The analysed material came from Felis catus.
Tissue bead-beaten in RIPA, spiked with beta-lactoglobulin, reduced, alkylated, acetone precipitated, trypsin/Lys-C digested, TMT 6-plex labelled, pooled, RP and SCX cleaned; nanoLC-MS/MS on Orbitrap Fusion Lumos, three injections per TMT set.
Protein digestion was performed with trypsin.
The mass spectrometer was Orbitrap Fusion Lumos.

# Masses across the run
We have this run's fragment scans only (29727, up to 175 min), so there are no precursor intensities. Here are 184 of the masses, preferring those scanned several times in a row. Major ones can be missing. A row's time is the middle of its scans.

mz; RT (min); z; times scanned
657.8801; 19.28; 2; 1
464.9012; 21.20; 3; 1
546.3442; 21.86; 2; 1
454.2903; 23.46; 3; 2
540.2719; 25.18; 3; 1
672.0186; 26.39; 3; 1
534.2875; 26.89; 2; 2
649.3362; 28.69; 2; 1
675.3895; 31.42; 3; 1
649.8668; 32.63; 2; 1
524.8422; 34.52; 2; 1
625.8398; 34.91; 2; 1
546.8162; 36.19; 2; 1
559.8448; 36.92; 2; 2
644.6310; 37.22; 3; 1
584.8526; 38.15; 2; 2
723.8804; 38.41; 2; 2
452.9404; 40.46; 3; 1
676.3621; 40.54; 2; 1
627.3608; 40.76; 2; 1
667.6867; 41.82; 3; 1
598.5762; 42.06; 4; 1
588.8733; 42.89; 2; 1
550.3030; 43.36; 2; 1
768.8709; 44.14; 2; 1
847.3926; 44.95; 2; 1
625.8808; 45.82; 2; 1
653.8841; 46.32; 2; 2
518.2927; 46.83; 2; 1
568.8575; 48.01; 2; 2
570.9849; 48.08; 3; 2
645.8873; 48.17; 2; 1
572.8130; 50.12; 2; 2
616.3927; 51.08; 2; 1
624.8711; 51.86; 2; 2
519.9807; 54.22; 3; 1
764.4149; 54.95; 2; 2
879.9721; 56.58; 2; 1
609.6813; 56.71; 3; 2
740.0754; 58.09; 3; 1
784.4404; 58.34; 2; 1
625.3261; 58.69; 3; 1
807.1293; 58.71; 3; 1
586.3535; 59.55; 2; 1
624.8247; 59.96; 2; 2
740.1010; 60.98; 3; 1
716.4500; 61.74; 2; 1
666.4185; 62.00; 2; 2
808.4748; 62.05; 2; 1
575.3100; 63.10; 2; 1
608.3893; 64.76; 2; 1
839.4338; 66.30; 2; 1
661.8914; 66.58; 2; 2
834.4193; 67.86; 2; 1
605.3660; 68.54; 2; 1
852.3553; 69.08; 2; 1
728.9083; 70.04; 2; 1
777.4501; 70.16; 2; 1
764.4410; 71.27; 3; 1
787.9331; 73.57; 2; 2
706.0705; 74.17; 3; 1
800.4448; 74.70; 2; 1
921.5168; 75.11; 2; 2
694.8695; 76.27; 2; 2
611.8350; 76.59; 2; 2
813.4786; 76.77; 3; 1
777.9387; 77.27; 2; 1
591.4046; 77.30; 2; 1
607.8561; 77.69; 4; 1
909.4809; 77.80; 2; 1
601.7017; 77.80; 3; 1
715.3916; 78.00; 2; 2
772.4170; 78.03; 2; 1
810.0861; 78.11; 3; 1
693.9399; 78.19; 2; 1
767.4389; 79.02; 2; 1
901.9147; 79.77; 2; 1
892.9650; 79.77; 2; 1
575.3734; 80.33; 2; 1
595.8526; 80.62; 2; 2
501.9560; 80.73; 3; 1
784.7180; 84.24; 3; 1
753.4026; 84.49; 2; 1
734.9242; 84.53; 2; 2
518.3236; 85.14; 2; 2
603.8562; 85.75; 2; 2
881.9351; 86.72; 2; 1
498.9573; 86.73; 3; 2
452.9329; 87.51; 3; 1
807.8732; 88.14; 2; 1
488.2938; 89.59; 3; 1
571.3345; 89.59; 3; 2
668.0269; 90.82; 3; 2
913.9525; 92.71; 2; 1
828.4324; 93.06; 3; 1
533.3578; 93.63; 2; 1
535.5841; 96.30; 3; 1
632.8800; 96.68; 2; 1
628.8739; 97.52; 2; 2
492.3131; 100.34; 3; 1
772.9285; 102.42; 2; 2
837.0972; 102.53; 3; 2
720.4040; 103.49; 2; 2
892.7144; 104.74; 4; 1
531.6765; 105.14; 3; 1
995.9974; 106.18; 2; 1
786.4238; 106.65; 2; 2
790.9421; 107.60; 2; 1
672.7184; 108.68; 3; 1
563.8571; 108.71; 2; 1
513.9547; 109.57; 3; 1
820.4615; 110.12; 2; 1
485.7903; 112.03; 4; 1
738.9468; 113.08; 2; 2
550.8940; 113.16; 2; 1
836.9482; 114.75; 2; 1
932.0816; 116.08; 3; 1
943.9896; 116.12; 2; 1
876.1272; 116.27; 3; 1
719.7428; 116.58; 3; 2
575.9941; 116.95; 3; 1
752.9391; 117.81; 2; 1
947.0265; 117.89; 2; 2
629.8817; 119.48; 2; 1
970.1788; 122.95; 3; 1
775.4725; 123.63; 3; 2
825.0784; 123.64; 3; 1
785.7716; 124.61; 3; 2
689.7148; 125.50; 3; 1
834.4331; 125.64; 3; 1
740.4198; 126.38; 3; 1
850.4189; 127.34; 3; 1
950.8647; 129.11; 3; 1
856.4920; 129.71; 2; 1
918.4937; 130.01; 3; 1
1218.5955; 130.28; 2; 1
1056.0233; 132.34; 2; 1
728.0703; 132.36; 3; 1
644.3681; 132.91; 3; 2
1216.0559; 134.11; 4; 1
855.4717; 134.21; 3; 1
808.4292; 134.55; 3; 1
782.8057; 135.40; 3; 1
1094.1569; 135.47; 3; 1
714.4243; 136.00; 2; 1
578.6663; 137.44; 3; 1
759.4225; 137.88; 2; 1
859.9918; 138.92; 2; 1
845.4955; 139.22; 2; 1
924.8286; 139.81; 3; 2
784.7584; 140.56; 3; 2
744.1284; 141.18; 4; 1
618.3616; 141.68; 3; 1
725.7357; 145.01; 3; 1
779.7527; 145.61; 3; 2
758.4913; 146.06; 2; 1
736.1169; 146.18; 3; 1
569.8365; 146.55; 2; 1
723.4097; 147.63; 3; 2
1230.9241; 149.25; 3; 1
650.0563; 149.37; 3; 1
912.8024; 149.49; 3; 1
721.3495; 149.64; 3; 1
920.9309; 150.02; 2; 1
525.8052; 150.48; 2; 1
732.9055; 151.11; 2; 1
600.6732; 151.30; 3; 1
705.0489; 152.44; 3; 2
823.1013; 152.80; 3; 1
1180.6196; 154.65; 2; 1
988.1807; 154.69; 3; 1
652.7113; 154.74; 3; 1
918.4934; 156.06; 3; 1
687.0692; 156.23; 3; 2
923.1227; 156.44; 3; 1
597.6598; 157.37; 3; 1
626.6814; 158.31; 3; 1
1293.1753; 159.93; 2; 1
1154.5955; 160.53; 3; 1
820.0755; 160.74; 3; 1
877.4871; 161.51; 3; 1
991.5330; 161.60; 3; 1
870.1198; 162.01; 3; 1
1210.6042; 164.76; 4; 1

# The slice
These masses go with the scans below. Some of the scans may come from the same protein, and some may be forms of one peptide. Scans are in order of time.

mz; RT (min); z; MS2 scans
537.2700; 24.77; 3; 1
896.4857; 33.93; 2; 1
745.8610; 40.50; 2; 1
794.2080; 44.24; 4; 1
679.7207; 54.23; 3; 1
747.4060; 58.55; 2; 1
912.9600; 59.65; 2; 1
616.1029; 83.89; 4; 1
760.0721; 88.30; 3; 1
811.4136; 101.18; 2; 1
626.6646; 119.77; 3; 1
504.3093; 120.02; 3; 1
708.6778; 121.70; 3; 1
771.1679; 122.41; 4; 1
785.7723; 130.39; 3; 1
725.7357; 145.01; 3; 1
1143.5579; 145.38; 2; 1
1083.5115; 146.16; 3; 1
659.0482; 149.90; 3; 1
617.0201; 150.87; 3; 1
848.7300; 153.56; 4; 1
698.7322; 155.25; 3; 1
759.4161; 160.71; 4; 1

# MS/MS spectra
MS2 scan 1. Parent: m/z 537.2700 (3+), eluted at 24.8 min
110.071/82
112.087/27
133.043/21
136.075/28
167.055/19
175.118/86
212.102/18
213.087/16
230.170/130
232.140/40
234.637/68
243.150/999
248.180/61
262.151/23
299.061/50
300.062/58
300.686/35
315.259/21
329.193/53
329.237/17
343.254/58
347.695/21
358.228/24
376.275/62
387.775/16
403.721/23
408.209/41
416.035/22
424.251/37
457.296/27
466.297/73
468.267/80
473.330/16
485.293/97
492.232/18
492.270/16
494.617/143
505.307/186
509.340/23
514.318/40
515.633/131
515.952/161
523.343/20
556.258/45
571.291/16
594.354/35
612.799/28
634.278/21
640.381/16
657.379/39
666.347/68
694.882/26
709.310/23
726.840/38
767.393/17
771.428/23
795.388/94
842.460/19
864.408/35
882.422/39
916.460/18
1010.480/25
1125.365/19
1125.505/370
Peptide call: (tmt)-LYC(cam)ESAGDPGRR
Match probability: 0.99
Other possibilities: n/a
Protein: isoleucine--tRNA ligase (IARS2, A0ABI7W322)
Assignments: 243.150 = y4++; 1125.505 = b8; 230.170 = tag ion; 485.293 = y4; 795.388 = b4; 175.118 = y1; 468.267 = y4-NH3; 666.347 = b3; 234.637 = y4-NH3++; 343.254 = b1; 408.209 = y8++; 882.422 = b5; 864.408 = b5-H2O; 136.075 = Y immonium; 112.087 = R-NH3 immonium; 1010.480 = b7; 133.043 = C(cam) immonium; 315.259 = a1; 634.278 = y11++; 767.393 = a4; 213.087 = internal DP

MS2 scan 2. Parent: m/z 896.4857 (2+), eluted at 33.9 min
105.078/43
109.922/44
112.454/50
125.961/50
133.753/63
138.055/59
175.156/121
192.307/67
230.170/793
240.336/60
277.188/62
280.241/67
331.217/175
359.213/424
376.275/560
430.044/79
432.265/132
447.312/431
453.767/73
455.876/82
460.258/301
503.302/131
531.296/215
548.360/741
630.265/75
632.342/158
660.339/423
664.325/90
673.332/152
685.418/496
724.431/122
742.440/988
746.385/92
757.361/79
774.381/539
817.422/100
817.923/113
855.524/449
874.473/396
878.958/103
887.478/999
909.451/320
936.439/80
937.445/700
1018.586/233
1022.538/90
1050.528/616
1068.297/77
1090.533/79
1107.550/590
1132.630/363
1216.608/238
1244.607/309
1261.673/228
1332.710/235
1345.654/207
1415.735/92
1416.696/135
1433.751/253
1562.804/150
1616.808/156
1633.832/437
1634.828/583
Peptide call: (tmt)-ETAENYLGHTAK(tmt)
Match probability: 0.99
Other possibilities: n/a
Protein: Stress-70 protein, mitochondrial (HSPA9, A0ABI7Z9Y6)
Assignments: 887.478 = p-H2O++; 742.440 = y5; 230.170 = tag ion; 548.360 = y3; 937.445 = b6; 1050.528 = b7; 1107.550 = b8; 376.275 = y1; 774.381 = b5; 685.418 = y4; 855.524 = y6; 447.312 = y2; 359.213 = b1; 660.339 = b4; 1132.630 = y8; 909.451 = a6; 1244.607 = b9; 460.258 = b2; 1433.751 = y11; 1216.608 = a9; 1332.710 = y10; 1018.586 = y7; 1261.673 = y9; 531.296 = b3; 1345.654 = b10; 331.217 = a1; 632.342 = a4; 673.332 = b10++; 1416.696 = b11; 432.265 = a2; 503.302 = a3; 724.431 = y5-H2O; 746.385 = a5; 1415.735 = y11-H2O; 664.325 = b10-H2O++; 1022.538 = a7; 757.361 = b5-NH3; 1090.533 = b8-NH3

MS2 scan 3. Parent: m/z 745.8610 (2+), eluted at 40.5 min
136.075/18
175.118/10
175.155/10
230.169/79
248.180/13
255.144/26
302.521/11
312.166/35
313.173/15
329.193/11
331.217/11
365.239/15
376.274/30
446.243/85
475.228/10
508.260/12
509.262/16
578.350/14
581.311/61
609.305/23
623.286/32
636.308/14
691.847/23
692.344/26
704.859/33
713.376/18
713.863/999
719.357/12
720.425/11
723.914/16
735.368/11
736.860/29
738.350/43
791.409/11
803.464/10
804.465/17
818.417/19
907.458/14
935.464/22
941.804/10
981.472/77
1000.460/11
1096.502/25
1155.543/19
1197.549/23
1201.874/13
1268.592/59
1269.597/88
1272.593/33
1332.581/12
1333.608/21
Peptide call: (tmt)-TDYM(ox)VGSYGPR
Match probability: 0.99
Other possibilities: n/a
Protein: Rho GDP-dissociation inhibitor 1 (ARHGDIA, A0ABI7YR66)
Assignments: 713.863 = p-CH4SO++; 446.243 = b2; 230.169 = tag ion; 981.472 = y9-CH4SO; 581.311 = a3; 312.166 = y3-NH3; 736.860 = p-H2O++; 692.344 = b4-CH4SO; 255.144 = y2-NH3; 1096.502 = y10-CH4SO; 609.305 = b3; 935.464 = b7-CH4SO; 1155.543 = b9-CH4SO; 818.417 = y8-CH4SO; 136.075 = Y immonium; 636.308 = y6; 791.409 = b5-CH4SO; 329.193 = y3; 331.217 = b1; 175.118 = y1; 475.228 = y4-NH3

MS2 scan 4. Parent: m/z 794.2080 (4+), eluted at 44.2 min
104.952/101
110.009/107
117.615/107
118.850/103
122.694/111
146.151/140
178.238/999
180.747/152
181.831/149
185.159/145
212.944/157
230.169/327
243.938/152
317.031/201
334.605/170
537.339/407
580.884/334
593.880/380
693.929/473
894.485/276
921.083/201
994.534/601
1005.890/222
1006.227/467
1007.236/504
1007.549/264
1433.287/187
Peptide call: (tmt)-K(tmt)DTK(tmt)PEPMEEDLPENK(tmt)K(tmt)
Match probability: 0.90
Other possibilities: n/a
Protein: Stress-induced-phosphoprotein 1 (STIP1, A0ABI8AM07)
Assignments: 994.534 = b11++; 693.929 = b6++; 537.339 = y5++; 593.880 = y6++; 580.884 = b4++; 230.169 = tag ion; 894.485 = y11++

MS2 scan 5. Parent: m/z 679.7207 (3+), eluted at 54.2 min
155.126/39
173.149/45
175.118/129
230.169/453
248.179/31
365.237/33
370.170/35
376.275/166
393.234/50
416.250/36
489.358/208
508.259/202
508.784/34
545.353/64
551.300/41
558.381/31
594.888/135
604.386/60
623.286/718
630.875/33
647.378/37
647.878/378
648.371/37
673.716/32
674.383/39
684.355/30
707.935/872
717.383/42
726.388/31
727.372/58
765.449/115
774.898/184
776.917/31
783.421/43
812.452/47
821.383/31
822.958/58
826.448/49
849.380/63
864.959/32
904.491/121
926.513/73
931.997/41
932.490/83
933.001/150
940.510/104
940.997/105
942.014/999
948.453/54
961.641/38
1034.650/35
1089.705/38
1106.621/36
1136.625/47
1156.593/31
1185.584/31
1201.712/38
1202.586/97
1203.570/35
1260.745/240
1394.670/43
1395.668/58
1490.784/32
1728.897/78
Peptide call: (tmt)-YDDPEVQK(tmt)DIK(tmt)
Match probability: 0.99
Other possibilities: n/a
Protein: Stress-70 protein, mitochondrial (HSPA9, A0ABI7Z9Y6)
Assignments: 707.935 = y8++; 623.286 = b3; 230.169 = tag ion; 489.358 = y2; 508.259 = b2; 774.898 = b9++; 376.275 = y1; 594.888 = y6++; 765.449 = y9++; 926.513 = internal PEVQK(tmt)D; 545.353 = y5++; 849.380 = b5; 604.386 = y3; 822.958 = y10++; 948.453 = b6; 393.234 = b1; 717.383 = b8++; 1089.705 = y5; 961.641 = y4; 365.237 = a1; 673.716 = p-H2O+++; 821.383 = a5

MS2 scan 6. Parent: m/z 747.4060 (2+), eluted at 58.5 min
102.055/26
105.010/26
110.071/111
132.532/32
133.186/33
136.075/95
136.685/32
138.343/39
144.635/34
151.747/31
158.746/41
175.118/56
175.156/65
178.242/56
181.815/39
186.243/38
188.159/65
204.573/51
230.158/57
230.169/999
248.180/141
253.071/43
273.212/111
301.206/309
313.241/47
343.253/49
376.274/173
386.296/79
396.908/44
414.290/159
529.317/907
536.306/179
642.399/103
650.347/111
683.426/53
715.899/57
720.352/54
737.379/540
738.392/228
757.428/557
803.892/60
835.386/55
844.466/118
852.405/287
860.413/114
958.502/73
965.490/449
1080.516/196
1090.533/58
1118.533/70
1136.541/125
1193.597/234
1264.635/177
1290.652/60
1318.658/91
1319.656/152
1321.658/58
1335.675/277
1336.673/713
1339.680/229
Peptide call: (tmt)-ALDLDSNC(cam)K(tmt)
Match probability: 0.99
Other possibilities: n/a
Protein: Stress-induced-phosphoprotein 1 (STIP1, A0ABI8AM07)
Assignments: 230.169 = tag ion; 529.317 = b3; 757.428 = b5; 737.379 = y4; 965.490 = y6; 301.206 = b1; 852.405 = y5; 1193.597 = y8; 738.392 = p-H2O++; 1080.516 = y7; 536.306 = y2; 376.274 = y1; 414.290 = b2; 844.466 = b6; 650.347 = y3; 273.212 = a1; 642.399 = b4; 386.296 = a2; 958.502 = b7; 1118.533 = b8; 1090.533 = a8; 835.386 = y5-NH3; 720.352 = y4-NH3

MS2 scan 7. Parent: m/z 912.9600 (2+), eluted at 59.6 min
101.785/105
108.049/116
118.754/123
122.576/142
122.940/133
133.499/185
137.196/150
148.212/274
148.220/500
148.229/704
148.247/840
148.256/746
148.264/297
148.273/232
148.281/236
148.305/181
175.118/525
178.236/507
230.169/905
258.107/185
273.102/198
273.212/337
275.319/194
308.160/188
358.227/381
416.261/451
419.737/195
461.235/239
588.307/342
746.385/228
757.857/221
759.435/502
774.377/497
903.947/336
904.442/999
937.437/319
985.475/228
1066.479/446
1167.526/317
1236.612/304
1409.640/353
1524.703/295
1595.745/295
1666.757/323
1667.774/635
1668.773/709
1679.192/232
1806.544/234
Peptide call: (tmt)-AC(cam)QGQYETIEQLR
Match probability: 0.99
Other possibilities: n/a
Protein: Rab-GAP TBC domain-containing protein (TBC1D10A, A0ABI7YQM1)
Assignments: 904.442 = p-NH3++; 230.169 = tag ion; 175.118 = y1; 759.435 = y6; 774.377 = b5; 416.261 = y3; 1066.479 = b7; 1409.640 = b10; 273.212 = a1; 903.947 = p-H2O++; 937.437 = b6; 1167.526 = b8; 1236.612 = y10; 1524.703 = y12; 461.235 = b2

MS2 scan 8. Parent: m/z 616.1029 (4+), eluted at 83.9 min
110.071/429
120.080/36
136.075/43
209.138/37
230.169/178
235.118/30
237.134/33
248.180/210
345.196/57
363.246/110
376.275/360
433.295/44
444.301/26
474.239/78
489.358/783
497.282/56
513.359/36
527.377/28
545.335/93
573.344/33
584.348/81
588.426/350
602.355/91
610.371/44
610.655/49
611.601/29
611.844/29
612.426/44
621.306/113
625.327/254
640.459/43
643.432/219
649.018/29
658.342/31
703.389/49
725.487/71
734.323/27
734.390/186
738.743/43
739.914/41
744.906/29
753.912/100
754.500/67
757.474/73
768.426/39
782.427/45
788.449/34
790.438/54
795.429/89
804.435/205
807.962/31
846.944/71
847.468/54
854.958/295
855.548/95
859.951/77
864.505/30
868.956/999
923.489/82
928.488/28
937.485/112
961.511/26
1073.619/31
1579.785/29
Peptide call: TK(tmt)DEFLINSQTTEHVIK(tmt)
Match probability: 0.25
Other possibilities: something unlisted 0.75
Protein: isoleucine--tRNA ligase (IARS2, A0ABI7W322), if the peptide is right
Assignments: 868.956 = b13++; 489.358 = y2; 110.071 = H immonium; 376.275 = y1; 588.426 = y3; 625.327 = b14+++; 804.435 = b12++; 230.169 = tag ion; 937.485 = b14++; 363.246 = y4++; 753.912 = b11++; 795.429 = b12-H2O++; 859.951 = b13-H2O++; 725.487 = y4; 703.389 = b4; 209.138 = internal HV-CO; 120.080 = F immonium; 237.134 = internal HV; 658.342 = b15+++; 744.906 = b11-H2O++; 611.601 = p-H2O++++; 611.844 = p-NH3++++; 928.488 = b14-H2O++

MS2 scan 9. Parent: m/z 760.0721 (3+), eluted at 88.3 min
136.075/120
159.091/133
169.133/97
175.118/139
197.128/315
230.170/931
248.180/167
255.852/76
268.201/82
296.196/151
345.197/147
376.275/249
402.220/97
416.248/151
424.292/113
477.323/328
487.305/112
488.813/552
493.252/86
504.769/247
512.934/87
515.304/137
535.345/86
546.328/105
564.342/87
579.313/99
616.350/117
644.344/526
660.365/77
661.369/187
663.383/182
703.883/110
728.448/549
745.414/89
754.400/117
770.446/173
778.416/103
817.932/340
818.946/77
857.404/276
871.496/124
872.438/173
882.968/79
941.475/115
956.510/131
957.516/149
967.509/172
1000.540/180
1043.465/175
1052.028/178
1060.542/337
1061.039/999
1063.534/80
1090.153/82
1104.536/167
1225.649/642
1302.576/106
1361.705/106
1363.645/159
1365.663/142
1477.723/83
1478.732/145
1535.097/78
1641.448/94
Peptide call: (tmt)-DGIEPMWEDEK(tmt)NK(tmt)
Match probability: 0.99
Other possibilities: n/a
Protein: Eukaryotic translation initiation factor 4E (EIF4E, A0ABI8A062)
Assignments: 230.170 = tag ion; 488.813 = y4++; 644.344 = b4; 817.932 = y9++; 376.275 = y1; 872.438 = b6; 967.509 = y12++; 345.197 = b1; 515.304 = b3; 159.091 = W immonium; 616.350 = a4; 754.400 = p-NH3+++; 424.292 = y3++; 487.305 = a3; 703.883 = y7++; 1302.576 = b9; 546.328 = y5++; 402.220 = b2
Looks chimeric with: (tmt)-WYYDADTK(tmt), charge 2, m/z 760.39; its peaks: 477.323 = y2; 579.313 = b2; 663.383 = y4; 778.416 = y5; 857.404 = b4; 941.475 = y6; 1043.465 = b6; 1104.536 = y7

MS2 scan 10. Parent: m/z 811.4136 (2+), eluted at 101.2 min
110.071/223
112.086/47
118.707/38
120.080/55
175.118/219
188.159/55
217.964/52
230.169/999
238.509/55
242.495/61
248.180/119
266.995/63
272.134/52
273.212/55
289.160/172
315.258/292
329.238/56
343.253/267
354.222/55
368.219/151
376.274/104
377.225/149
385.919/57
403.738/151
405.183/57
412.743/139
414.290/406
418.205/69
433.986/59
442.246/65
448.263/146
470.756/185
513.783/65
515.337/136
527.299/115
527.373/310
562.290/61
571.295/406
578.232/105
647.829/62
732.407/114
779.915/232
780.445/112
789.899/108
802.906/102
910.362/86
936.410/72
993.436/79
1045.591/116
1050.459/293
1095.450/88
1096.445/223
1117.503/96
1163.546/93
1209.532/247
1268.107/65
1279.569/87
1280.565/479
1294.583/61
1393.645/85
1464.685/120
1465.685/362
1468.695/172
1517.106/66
Peptide call: (tmt)-IAIWTTEC(cam)ENR
Match probability: 0.99
Other possibilities: n/a
Protein: Eukaryotic translation initiation factor 4E (EIF4E, A0ABI8A062)
Assignments: 230.169 = tag ion; 414.290 = b2; 527.373 = b3; 315.258 = a1; 343.253 = b1; 175.118 = y1; 289.160 = y2; 578.232 = y4; 1095.450 = y8; 1279.569 = y10; 418.205 = y3; 272.134 = y2-NH3; 112.086 = R-NH3 immonium

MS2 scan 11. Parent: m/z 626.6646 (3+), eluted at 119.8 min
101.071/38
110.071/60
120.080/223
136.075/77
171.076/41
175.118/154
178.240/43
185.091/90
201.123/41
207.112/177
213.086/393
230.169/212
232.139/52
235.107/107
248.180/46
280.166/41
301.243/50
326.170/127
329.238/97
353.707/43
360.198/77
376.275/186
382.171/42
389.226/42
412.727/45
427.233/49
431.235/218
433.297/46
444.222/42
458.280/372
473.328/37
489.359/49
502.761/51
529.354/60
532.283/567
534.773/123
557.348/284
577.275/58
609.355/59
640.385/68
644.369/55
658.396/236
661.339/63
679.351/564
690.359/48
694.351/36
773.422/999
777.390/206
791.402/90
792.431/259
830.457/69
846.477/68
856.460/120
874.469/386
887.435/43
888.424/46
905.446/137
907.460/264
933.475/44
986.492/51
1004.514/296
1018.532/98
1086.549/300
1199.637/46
Peptide call: (tmt)-VEVTDTPDLFTAQGR
Match probability: 0.99
Other possibilities: n/a
Protein: AIG1-type G domain-containing protein (LOC101094088, A0ABI8AA77)
Assignments: 773.422 = b5; 532.283 = y5; 679.351 = y6; 213.086 = internal PD; 874.469 = b6; 458.280 = b2; 1086.549 = b8; 1004.514 = y9; 557.348 = b3; 907.460 = y8; 792.431 = y7; 658.396 = b4; 120.080 = F immonium; 431.235 = y4; 230.169 = tag ion; 175.118 = y1; 326.170 = internal PDL; 856.460 = b6-H2O; 329.238 = b1; 185.091 = internal PD-CO; 360.198 = y3; 846.477 = a6; 640.385 = b4-H2O; 661.339 = y6-H2O; 529.354 = a3; 232.139 = y2; 502.761 = y9++; 301.243 = a1; 1199.637 = b9; 201.123 = internal VT; 101.071 = Q immonium

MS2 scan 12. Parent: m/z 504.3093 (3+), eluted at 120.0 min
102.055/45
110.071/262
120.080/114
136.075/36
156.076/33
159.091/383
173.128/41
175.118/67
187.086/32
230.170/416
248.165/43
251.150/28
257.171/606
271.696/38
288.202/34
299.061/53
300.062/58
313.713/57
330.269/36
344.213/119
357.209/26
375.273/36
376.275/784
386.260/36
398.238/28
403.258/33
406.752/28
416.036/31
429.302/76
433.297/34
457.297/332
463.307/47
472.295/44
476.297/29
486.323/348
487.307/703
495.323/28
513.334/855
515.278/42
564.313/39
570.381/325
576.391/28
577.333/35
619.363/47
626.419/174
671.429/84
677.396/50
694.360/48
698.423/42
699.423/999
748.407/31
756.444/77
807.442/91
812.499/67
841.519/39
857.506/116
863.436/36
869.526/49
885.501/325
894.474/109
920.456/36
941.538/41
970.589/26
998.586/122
Peptide call: (tmt)-NLIEWLHK(tmt)
Match probability: 0.99
Other possibilities: n/a
Protein: Carboxymethylenebutenolidase homolog (CMBL, A0ABI7ZC23)
Assignments: 699.423 = b4; 513.334 = y2; 376.275 = y1; 257.171 = y2++; 230.170 = tag ion; 159.091 = W immonium; 457.297 = b2; 570.381 = b3; 885.501 = b5; 110.071 = H immonium; 626.419 = y3; 998.586 = b6; 344.213 = b1; 857.506 = a5; 671.429 = a4; 429.302 = a2; 812.499 = y4; 313.713 = y3++; 102.055 = E immonium; 941.538 = y5; 251.150 = internal LH; 398.238 = y4-NH3++; 495.323 = y2-H2O; 406.752 = y4++; 970.589 = a6

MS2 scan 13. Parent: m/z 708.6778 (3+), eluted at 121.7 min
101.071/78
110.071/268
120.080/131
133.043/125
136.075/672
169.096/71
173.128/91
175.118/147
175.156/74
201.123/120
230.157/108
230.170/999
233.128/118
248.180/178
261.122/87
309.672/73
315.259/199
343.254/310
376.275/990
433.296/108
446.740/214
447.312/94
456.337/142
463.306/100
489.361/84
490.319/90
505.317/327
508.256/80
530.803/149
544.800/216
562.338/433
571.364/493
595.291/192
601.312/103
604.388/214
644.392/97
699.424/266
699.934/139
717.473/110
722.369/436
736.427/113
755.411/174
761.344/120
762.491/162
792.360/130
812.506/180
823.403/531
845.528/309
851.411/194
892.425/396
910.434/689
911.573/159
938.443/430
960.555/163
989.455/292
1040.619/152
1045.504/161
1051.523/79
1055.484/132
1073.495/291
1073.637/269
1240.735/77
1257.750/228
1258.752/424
Peptide call: (tmt)-YDSIDSYLSEC(cam)GEK(tmt)
Match probability: 0.99
Other possibilities: n/a
Protein: Glutamate--cysteine ligase (GCLC, A0ABI7ZAQ6)
Assignments: 230.170 = tag ion; 376.275 = y1; 910.434 = b6; 136.075 = Y immonium; 823.403 = b5; 722.369 = y4; 562.338 = y3; 938.443 = y6; 892.425 = b6-H2O; 505.317 = y2; 1073.495 = b7; 851.411 = y5; 595.291 = b3; 1045.504 = a7; 1055.484 = b7-H2O; 133.043 = C(cam) immonium; 508.256 = b2; 1051.523 = y7

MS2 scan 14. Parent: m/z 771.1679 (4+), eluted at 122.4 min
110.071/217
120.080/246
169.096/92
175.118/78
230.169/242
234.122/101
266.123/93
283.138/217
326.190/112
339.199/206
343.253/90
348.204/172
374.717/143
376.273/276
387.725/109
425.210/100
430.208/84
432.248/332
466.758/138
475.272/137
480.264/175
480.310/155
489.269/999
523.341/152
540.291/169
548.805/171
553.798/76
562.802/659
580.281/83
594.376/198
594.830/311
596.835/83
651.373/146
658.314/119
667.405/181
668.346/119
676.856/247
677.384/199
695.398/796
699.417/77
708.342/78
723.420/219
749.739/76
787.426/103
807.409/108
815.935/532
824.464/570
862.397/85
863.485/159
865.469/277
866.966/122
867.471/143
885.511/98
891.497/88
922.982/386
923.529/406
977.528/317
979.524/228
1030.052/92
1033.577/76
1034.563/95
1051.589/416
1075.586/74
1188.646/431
Peptide call: (tmt)-LHGGTPANFLDVGGGATVHQVTEAFK(tmt)
Match probability: 0.99
Other possibilities: n/a
Protein: Succinate--CoA ligase [ADP-forming] subunit beta, mitochondrial (SUCLA2, A0ABI7ZC75)
Assignments: 489.269 = b8++; 695.398 = b5; 562.802 = b9++; 824.464 = y5; 815.935 = y14++; 1188.646 = y8; 1051.589 = y7; 923.529 = y6; 922.982 = y16++; 432.248 = b7++; 977.528 = b8; 594.830 = y8++; 865.469 = y15++; 376.273 = y1; 676.856 = b11++; 120.080 = F immonium; 230.169 = tag ion; 979.524 = y17++; 723.420 = y4; 283.138 = internal PAN; 110.071 = H immonium; 339.199 = b5-H2O++; 677.384 = b5-H2O; 594.376 = y3; 667.405 = a5; 480.264 = b8-H2O++; 348.204 = b5++; 863.485 = b7; 480.310 = b2; 523.341 = y2; 658.314 = internal PANFLD; 668.346 = b11-NH3++; 387.725 = b6-H2O++; 787.426 = y13++; 1034.563 = y7-NH3; 266.123 = internal HQ; 169.096 = internal PA; 343.253 = b1; 430.208 = internal PANF; 553.798 = b9-H2O++; 1033.577 = y7-H2O

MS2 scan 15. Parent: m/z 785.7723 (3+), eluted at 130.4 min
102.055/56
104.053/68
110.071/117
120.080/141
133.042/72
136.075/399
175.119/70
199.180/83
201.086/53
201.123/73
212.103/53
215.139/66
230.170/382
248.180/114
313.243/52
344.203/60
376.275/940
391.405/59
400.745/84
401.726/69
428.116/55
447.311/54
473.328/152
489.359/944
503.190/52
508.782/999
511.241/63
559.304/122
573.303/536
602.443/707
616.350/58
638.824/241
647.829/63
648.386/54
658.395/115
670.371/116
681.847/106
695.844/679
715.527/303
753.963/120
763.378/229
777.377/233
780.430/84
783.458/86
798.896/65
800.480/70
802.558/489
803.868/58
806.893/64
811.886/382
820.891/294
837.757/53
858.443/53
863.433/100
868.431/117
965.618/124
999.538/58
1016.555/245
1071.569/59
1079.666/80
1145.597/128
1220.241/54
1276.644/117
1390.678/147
Peptide call: (tmt)-RDSVITDEMNYSLILK(tmt)
Match probability: 0.99
Other possibilities: n/a
Protein: Glutamate--cysteine ligase (GCLC, A0ABI7ZAQ6)
Assignments: 508.782 = b7++; 489.359 = y2; 376.275 = y1; 602.443 = y3; 695.844 = b10++; 573.303 = b8++; 802.558 = y5; 136.075 = Y immonium; 230.170 = tag ion; 811.886 = b12-H2O++; 715.527 = y4; 820.891 = b12++; 1016.555 = b7; 638.824 = b9++; 777.377 = b11++; 1390.678 = b10; 1145.597 = b8; 965.618 = y6; 1276.644 = b9; 868.431 = b13-H2O++; 670.371 = y9++; 783.458 = b5-NH3; 400.745 = b5++; 1079.666 = y7; 201.123 = internal SL; 800.480 = b5; 104.053 = M immonium; 215.139 = internal IT; 344.203 = b4++; 999.538 = b7-NH3; 102.055 = E immonium

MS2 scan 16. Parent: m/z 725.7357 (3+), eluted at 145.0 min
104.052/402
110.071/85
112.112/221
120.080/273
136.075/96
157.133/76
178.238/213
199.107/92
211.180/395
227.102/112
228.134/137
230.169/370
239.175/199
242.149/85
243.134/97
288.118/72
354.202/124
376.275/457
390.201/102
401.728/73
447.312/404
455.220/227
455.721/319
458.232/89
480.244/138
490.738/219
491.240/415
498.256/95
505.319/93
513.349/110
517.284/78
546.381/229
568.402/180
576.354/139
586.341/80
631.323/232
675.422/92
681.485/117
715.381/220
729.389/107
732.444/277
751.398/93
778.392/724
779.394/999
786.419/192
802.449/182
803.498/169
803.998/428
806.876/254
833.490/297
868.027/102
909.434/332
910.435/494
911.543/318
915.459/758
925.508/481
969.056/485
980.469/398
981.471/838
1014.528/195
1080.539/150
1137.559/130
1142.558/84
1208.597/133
Peptide call: (tmt)-QDLEAEVSQLTGEVAK(tmt)
Match probability: 0.99
Other possibilities: n/a
Protein: Diaphanous related formin 1 (DIAPH1, A0ABI8AE15)
Assignments: 915.459 = b6; 376.275 = y1; 447.312 = y2; 230.169 = tag ion; 833.490 = y6; 732.444 = y5; 546.381 = y3; 715.381 = b4; 1014.528 = b7; 786.419 = b5; 675.422 = y4; 586.341 = b3; 288.118 = internal TGE

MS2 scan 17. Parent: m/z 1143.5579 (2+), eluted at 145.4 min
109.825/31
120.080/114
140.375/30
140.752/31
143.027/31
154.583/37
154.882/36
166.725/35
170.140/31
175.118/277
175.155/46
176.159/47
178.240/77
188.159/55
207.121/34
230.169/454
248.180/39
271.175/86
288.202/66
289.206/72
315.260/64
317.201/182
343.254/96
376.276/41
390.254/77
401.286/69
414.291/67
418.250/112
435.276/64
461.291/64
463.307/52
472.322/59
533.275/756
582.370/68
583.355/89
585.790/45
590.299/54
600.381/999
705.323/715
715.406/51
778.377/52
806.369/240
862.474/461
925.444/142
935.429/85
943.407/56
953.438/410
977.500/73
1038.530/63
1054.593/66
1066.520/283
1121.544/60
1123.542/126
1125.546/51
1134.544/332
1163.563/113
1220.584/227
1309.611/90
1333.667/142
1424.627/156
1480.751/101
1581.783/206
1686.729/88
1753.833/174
Peptide call: (tmt)-STN(deam)GDTFLGGEDFDQALLR
Match probability: 0.99
Other possibilities: n/a
Protein: Stress-70 protein, mitochondrial (HSPA9, A0ABI7Z9Y6)
Assignments: 600.381 = y5; 533.275 = b3; 705.323 = b5; 862.474 = y7; 230.169 = tag ion; 953.438 = b7; 1134.544 = p-H2O++; 1066.520 = b8; 175.118 = y1; 806.369 = b6; 1220.584 = y11; 1581.783 = y14; 317.201 = b1; 1753.833 = y16; 1424.627 = b12; 1333.667 = y12; 925.444 = a7; 1123.542 = b9; 120.080 = F immonium; 1163.563 = y10; 418.250 = b2; 1309.611 = b11; 583.355 = y5-NH3; 1686.729 = b14; 271.175 = y2-NH3; 935.429 = b7-H2O; 390.254 = a2; 977.500 = y8; 289.206 = a1; 401.286 = y3; 288.202 = y2; 1038.530 = a8; 472.322 = y4; 590.299 = b4; 778.377 = a6; 715.406 = y6

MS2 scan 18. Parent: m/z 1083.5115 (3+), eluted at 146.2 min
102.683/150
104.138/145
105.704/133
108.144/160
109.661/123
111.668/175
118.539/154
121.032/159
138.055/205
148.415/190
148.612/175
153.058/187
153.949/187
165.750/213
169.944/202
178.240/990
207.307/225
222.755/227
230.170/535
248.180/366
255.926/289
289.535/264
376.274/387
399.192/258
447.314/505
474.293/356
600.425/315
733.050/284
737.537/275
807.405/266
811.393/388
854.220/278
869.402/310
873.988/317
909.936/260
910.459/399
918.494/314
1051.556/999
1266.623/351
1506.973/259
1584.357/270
Peptide call: (tmt)-YDATMVEINPMVEDSDGAVLC(cam)M(ox)DAK(tmt)
Match probability: 0.90
Other possibilities: n/a
Protein: Succinate--CoA ligase [ADP-forming] subunit beta, mitochondrial (SUCLA2, A0ABI7ZC75)
Assignments: 230.170 = tag ion; 447.314 = y2; 910.459 = b6; 811.393 = b5; 376.274 = y1; 1266.623 = b9; 918.494 = y6-CH4SO; 869.402 = y5

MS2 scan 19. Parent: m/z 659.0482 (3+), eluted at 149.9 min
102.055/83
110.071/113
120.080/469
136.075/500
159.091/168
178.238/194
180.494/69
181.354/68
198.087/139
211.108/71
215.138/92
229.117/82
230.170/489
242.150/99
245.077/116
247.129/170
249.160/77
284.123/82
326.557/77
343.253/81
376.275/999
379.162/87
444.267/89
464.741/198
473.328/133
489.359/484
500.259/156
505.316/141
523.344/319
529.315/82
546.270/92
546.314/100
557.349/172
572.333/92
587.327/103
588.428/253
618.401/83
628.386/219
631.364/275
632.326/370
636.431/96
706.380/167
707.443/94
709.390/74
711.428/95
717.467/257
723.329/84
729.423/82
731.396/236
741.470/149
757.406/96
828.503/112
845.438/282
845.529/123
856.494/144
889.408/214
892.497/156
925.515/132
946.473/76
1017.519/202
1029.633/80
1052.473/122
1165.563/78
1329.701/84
Peptide call: (tmt)-GVMDVNTALQEVLK(tmt)
Match probability: 0.99
Other possibilities: n/a
Protein: 40S ribosomal protein S12 (RPS12, A0ABI7X6L4)
Assignments: 376.275 = y1; 230.170 = tag ion; 489.359 = y2; 632.326 = b4; 845.438 = b6; 717.467 = y4; 588.428 = y3; 731.396 = b5; 1017.519 = b8; 845.529 = y5; 828.503 = y5-NH3; 102.055 = E immonium

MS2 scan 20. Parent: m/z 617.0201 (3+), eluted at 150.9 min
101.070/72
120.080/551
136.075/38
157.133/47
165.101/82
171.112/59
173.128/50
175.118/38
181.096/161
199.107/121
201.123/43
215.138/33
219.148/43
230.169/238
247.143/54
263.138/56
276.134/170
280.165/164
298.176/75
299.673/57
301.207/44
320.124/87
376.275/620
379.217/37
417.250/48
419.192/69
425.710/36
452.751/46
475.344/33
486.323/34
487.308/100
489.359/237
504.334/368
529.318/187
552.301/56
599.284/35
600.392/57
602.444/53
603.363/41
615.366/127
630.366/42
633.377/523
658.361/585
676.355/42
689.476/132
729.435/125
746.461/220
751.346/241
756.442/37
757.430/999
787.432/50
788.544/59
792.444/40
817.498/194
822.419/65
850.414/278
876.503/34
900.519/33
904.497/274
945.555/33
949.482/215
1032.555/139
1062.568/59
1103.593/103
Peptide call: (tmt)-ALDEVFQAIEQK(tmt)
Match probability: 0.99
Other possibilities: n/a
Protein: WH2 domain-containing protein (A0ABI7XFK7)
Assignments: 757.430 = b5; 376.275 = y1; 658.361 = b4; 120.080 = F immonium; 633.377 = y3; 504.334 = y2; 904.497 = b6; 230.169 = tag ion; 746.461 = y4; 817.498 = y5; 529.318 = b3; 276.134 = internal FQ; 1032.555 = b7; 615.366 = y3-H2O; 729.435 = y4-NH3; 1103.593 = b8; 487.308 = y2-NH3; 101.070 = Q immonium; 247.143 = internal VF; 301.207 = b1; 219.148 = internal VF-CO; 630.366 = a4; 486.323 = y2-H2O; 876.503 = a6; 945.555 = y6

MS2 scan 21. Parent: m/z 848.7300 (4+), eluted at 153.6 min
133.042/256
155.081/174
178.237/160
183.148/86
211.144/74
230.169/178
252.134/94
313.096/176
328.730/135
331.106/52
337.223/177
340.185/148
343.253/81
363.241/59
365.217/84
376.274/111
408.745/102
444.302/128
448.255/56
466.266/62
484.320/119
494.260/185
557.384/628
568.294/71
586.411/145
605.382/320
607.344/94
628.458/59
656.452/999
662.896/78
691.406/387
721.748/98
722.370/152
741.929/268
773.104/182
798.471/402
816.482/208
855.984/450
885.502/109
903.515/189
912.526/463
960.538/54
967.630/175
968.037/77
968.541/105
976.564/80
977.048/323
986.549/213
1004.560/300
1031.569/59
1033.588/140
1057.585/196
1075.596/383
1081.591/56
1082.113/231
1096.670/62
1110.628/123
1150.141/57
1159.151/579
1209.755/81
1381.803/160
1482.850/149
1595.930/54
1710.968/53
Peptide call: (tmt)-LTLVC(cam)STAPGPLELDLTGDLESFK(tmt)K(tmt)
Match probability: 0.99
Other possibilities: n/a
Protein: Rho GDP-dissociation inhibitor 1 (ARHGDIA, A0ABI7YR66)
Assignments: 656.452 = b4; 557.384 = b3; 1159.151 = y17++; 912.526 = y12++; 855.984 = y11++; 798.471 = y10++; 691.406 = y8++; 1075.596 = b8; 977.048 = y13++; 605.382 = y6++; 1004.560 = b7; 741.929 = y9++; 133.042 = C(cam) immonium; 1082.113 = y15++; 986.549 = b7-H2O; 816.482 = b5; 1057.585 = b8-H2O; 903.515 = b6; 494.260 = internal PGPLE; 773.104 = y17+++; 230.169 = tag ion; 967.630 = y4; 155.081 = internal PG; 1381.803 = y8; 1482.850 = y9; 340.185 = internal PLE; 1033.588 = y14++; 444.302 = b2; 1110.628 = y16++; 484.320 = y4++; 376.274 = y1; 885.502 = b6-H2O; 968.541 = y13-NH3++; 721.748 = y15+++; 607.344 = internal PGPLEL; 252.134 = internal PGP; 183.148 = internal PL-CO; 365.217 = internal PGPL; 1209.755 = y6; 343.253 = b1; 976.564 = a7; 662.896 = y7++; 968.037 = y13-H2O++; 211.144 = internal PL; 568.294 = internal PLELD; 1096.670 = y5; 628.458 = a4; 1150.141 = y17-H2O++; 1595.930 = y10; 1710.968 = y11

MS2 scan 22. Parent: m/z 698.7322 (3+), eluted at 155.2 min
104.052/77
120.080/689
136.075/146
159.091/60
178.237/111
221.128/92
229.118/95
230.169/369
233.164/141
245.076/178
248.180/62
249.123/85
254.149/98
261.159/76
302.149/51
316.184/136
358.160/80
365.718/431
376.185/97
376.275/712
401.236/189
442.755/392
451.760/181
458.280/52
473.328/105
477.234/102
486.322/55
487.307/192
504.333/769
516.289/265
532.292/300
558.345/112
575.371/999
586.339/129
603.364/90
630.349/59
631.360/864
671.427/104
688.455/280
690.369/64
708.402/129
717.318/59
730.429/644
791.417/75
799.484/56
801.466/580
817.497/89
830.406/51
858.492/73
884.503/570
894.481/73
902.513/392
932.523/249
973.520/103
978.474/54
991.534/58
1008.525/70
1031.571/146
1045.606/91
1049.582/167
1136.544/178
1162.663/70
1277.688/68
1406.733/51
Peptide call: (tmt)-SSQVVATFLDELAQK(tmt)
Match probability: 0.99
Other possibilities: n/a
Protein: Thimet oligopeptidase (THOP1, A0ABI7YAK7)
Assignments: 575.371 = y3; 631.360 = b4; 504.333 = y2; 376.275 = y1; 120.080 = F immonium; 730.429 = b5; 801.466 = b6; 884.503 = b7-H2O; 902.513 = b7; 230.169 = tag ion; 532.292 = b3; 688.455 = y4; 932.523 = y6; 487.307 = y2-NH3; 245.076 = internal DE; 1049.582 = b8; 1031.571 = b8-H2O; 233.164 = internal FL-CO; 558.345 = y3-NH3; 671.427 = y4-NH3; 477.234 = internal TFLD; 376.185 = internal FLD; 229.118 = internal LD; 221.128 = internal TF-CO; 1045.606 = y7; 603.364 = a4; 817.497 = y5; 249.123 = internal TF; 358.160 = internal LDE; 261.159 = internal FL; 1162.663 = b9; 1277.688 = b10; 799.484 = y5-H2O; 486.322 = y2-H2O; 1406.733 = b11

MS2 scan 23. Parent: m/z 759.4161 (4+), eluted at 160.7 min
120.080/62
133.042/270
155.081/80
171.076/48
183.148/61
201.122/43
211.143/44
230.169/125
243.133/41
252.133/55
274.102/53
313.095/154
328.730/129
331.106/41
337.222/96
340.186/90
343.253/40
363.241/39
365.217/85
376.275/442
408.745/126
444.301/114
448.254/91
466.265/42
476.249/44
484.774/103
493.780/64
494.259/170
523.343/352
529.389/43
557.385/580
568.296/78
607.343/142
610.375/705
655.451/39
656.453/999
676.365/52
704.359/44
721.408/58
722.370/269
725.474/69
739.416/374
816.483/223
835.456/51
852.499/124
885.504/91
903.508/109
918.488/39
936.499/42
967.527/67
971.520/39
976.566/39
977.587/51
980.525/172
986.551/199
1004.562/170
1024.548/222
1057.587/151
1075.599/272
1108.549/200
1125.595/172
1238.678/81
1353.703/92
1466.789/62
Relative to scan 21, this peptide measures about 357.26 Da lighter. Recurring here: that scan's b2, b3, b4, b5, b6, b7, b8 and y1. Shifted by that mass: scan 21's y4 to 610.375 (y3 here), y5 to 739.416 (y4 here), y6 to 852.499 (y5 here), y8 to 1024.548 (y7 here), y9 to 1125.595 (y8 here).
Peptide call: (tmt)-LTLVC(cam)STAPGPLELDLTGDLESFK(tmt)
Match probability: 0.99
Other possibilities: n/a
Protein: Rho GDP-dissociation inhibitor 1 (ARHGDIA, A0ABI7YR66)
Assignments: 656.453 = b4; 610.375 = y3; 557.385 = b3; 376.275 = y1; 739.416 = y4; 523.343 = y2; 1075.599 = b8; 133.042 = C(cam) immonium; 816.483 = b5; 1024.548 = y7; 986.551 = b7-H2O; 980.525 = y16++; 1125.595 = y8; 494.259 = internal PGPLE; 1004.562 = b7; 1057.587 = b8-H2O; 607.343 = internal PGPLEL; 230.169 = tag ion; 852.499 = y5; 444.301 = b2; 903.508 = b6; 1353.703 = y10; 885.504 = b6-H2O; 340.186 = internal PLE; 365.217 = internal PGPL; 1238.678 = y9; 155.081 = internal PG; 568.296 = internal PLELD; 967.527 = y6; 1466.789 = y11; 120.080 = F immonium; 183.148 = internal PL-CO; 721.408 = y4-H2O; 252.133 = internal PGP; 274.102 = internal TGD; 211.143 = internal PL; 529.389 = a3; 243.133 = internal LE; 343.253 = b1; 971.520 = y16-H2O++; 976.566 = a7

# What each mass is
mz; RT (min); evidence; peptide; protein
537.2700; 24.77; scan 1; (tmt)-LYC(cam)ESAGDPGRR; IARS2
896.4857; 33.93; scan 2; (tmt)-ETAENYLGHTAK(tmt); HSPA9
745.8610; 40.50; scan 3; (tmt)-TDYM(ox)VGSYGPR; ARHGDIA
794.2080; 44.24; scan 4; (tmt)-K(tmt)DTK(tmt)PEPMEEDLPENK(tmt)K(tmt); STIP1
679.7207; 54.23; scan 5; (tmt)-YDDPEVQK(tmt)DIK(tmt); HSPA9
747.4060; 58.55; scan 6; (tmt)-ALDLDSNC(cam)K(tmt); STIP1
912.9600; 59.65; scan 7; (tmt)-AC(cam)QGQYETIEQLR; TBC1D10A
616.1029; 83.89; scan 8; TK(tmt)DEFLINSQTTEHVIK(tmt) (only a guess); IARS2, if the peptide is right
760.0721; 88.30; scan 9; (tmt)-DGIEPMWEDEK(tmt)NK(tmt); EIF4E
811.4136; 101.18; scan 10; (tmt)-IAIWTTEC(cam)ENR; EIF4E
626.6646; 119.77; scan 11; (tmt)-VEVTDTPDLFTAQGR; AIG1-type G domain-containing protein (A0ABI8AA77)
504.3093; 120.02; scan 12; (tmt)-NLIEWLHK(tmt); CMBL
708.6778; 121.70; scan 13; (tmt)-YDSIDSYLSEC(cam)GEK(tmt); GCLC
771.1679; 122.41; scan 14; (tmt)-LHGGTPANFLDVGGGATVHQVTEAFK(tmt); SUCLA2
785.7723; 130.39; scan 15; (tmt)-RDSVITDEMNYSLILK(tmt); GCLC
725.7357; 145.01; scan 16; (tmt)-QDLEAEVSQLTGEVAK(tmt); DIAPH1
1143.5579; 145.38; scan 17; (tmt)-STN(deam)GDTFLGGEDFDQALLR; HSPA9
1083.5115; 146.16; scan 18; (tmt)-YDATMVEINPMVEDSDGAVLC(cam)M(ox)DAK(tmt); SUCLA2
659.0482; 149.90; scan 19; (tmt)-GVMDVNTALQEVLK(tmt); RPS12
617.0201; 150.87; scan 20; (tmt)-ALDEVFQAIEQK(tmt); WH2 domain-containing protein (A0ABI7XFK7)
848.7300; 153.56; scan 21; (tmt)-LTLVC(cam)STAPGPLELDLTGDLESFK(tmt)K(tmt); ARHGDIA
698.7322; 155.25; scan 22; (tmt)-SSQVVATFLDELAQK(tmt); THOP1
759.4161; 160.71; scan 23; (tmt)-LTLVC(cam)STAPGPLELDLTGDLESFK(tmt); ARHGDIA

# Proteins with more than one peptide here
- Scans 2, 5 and 17: 3 peptides of Stress-70 protein, mitochondrial (HSPA9, A0ABI7Z9Y6). These scans cover residues 128-138, 176-187 and 266-284 of its 679 residues.
- Scans 3, 21 and 23: 3 peptides of Rho GDP-dissociation inhibitor 1 (ARHGDIA, A0ABI7YR66). These scans cover residues 131-155 and 198-208 of its 260 residues.
- Scans 4 and 6: 2 peptides of Stress-induced-phosphoprotein 1 (STIP1, A0ABI8AM07). These scans cover residues 207-223 and 454-462 of its 630 residues.
- Scans 9 and 10: 2 peptides of Eukaryotic translation initiation factor 4E (EIF4E, A0ABI8A062). These scans cover residues 137-149 and 204-214 of its 258 residues.
- Scans 13 and 15: 2 peptides of Glutamate--cysteine ligase (GCLC, A0ABI7ZAQ6). These scans cover residues 335-348 and 595-610 of its 643 residues.
- Scans 14 and 18: 2 peptides of Succinate--CoA ligase [ADP-forming] subunit beta, mitochondrial (SUCLA2, A0ABI7ZC75). These scans cover residues 254-278 and 341-366 of its 467 residues.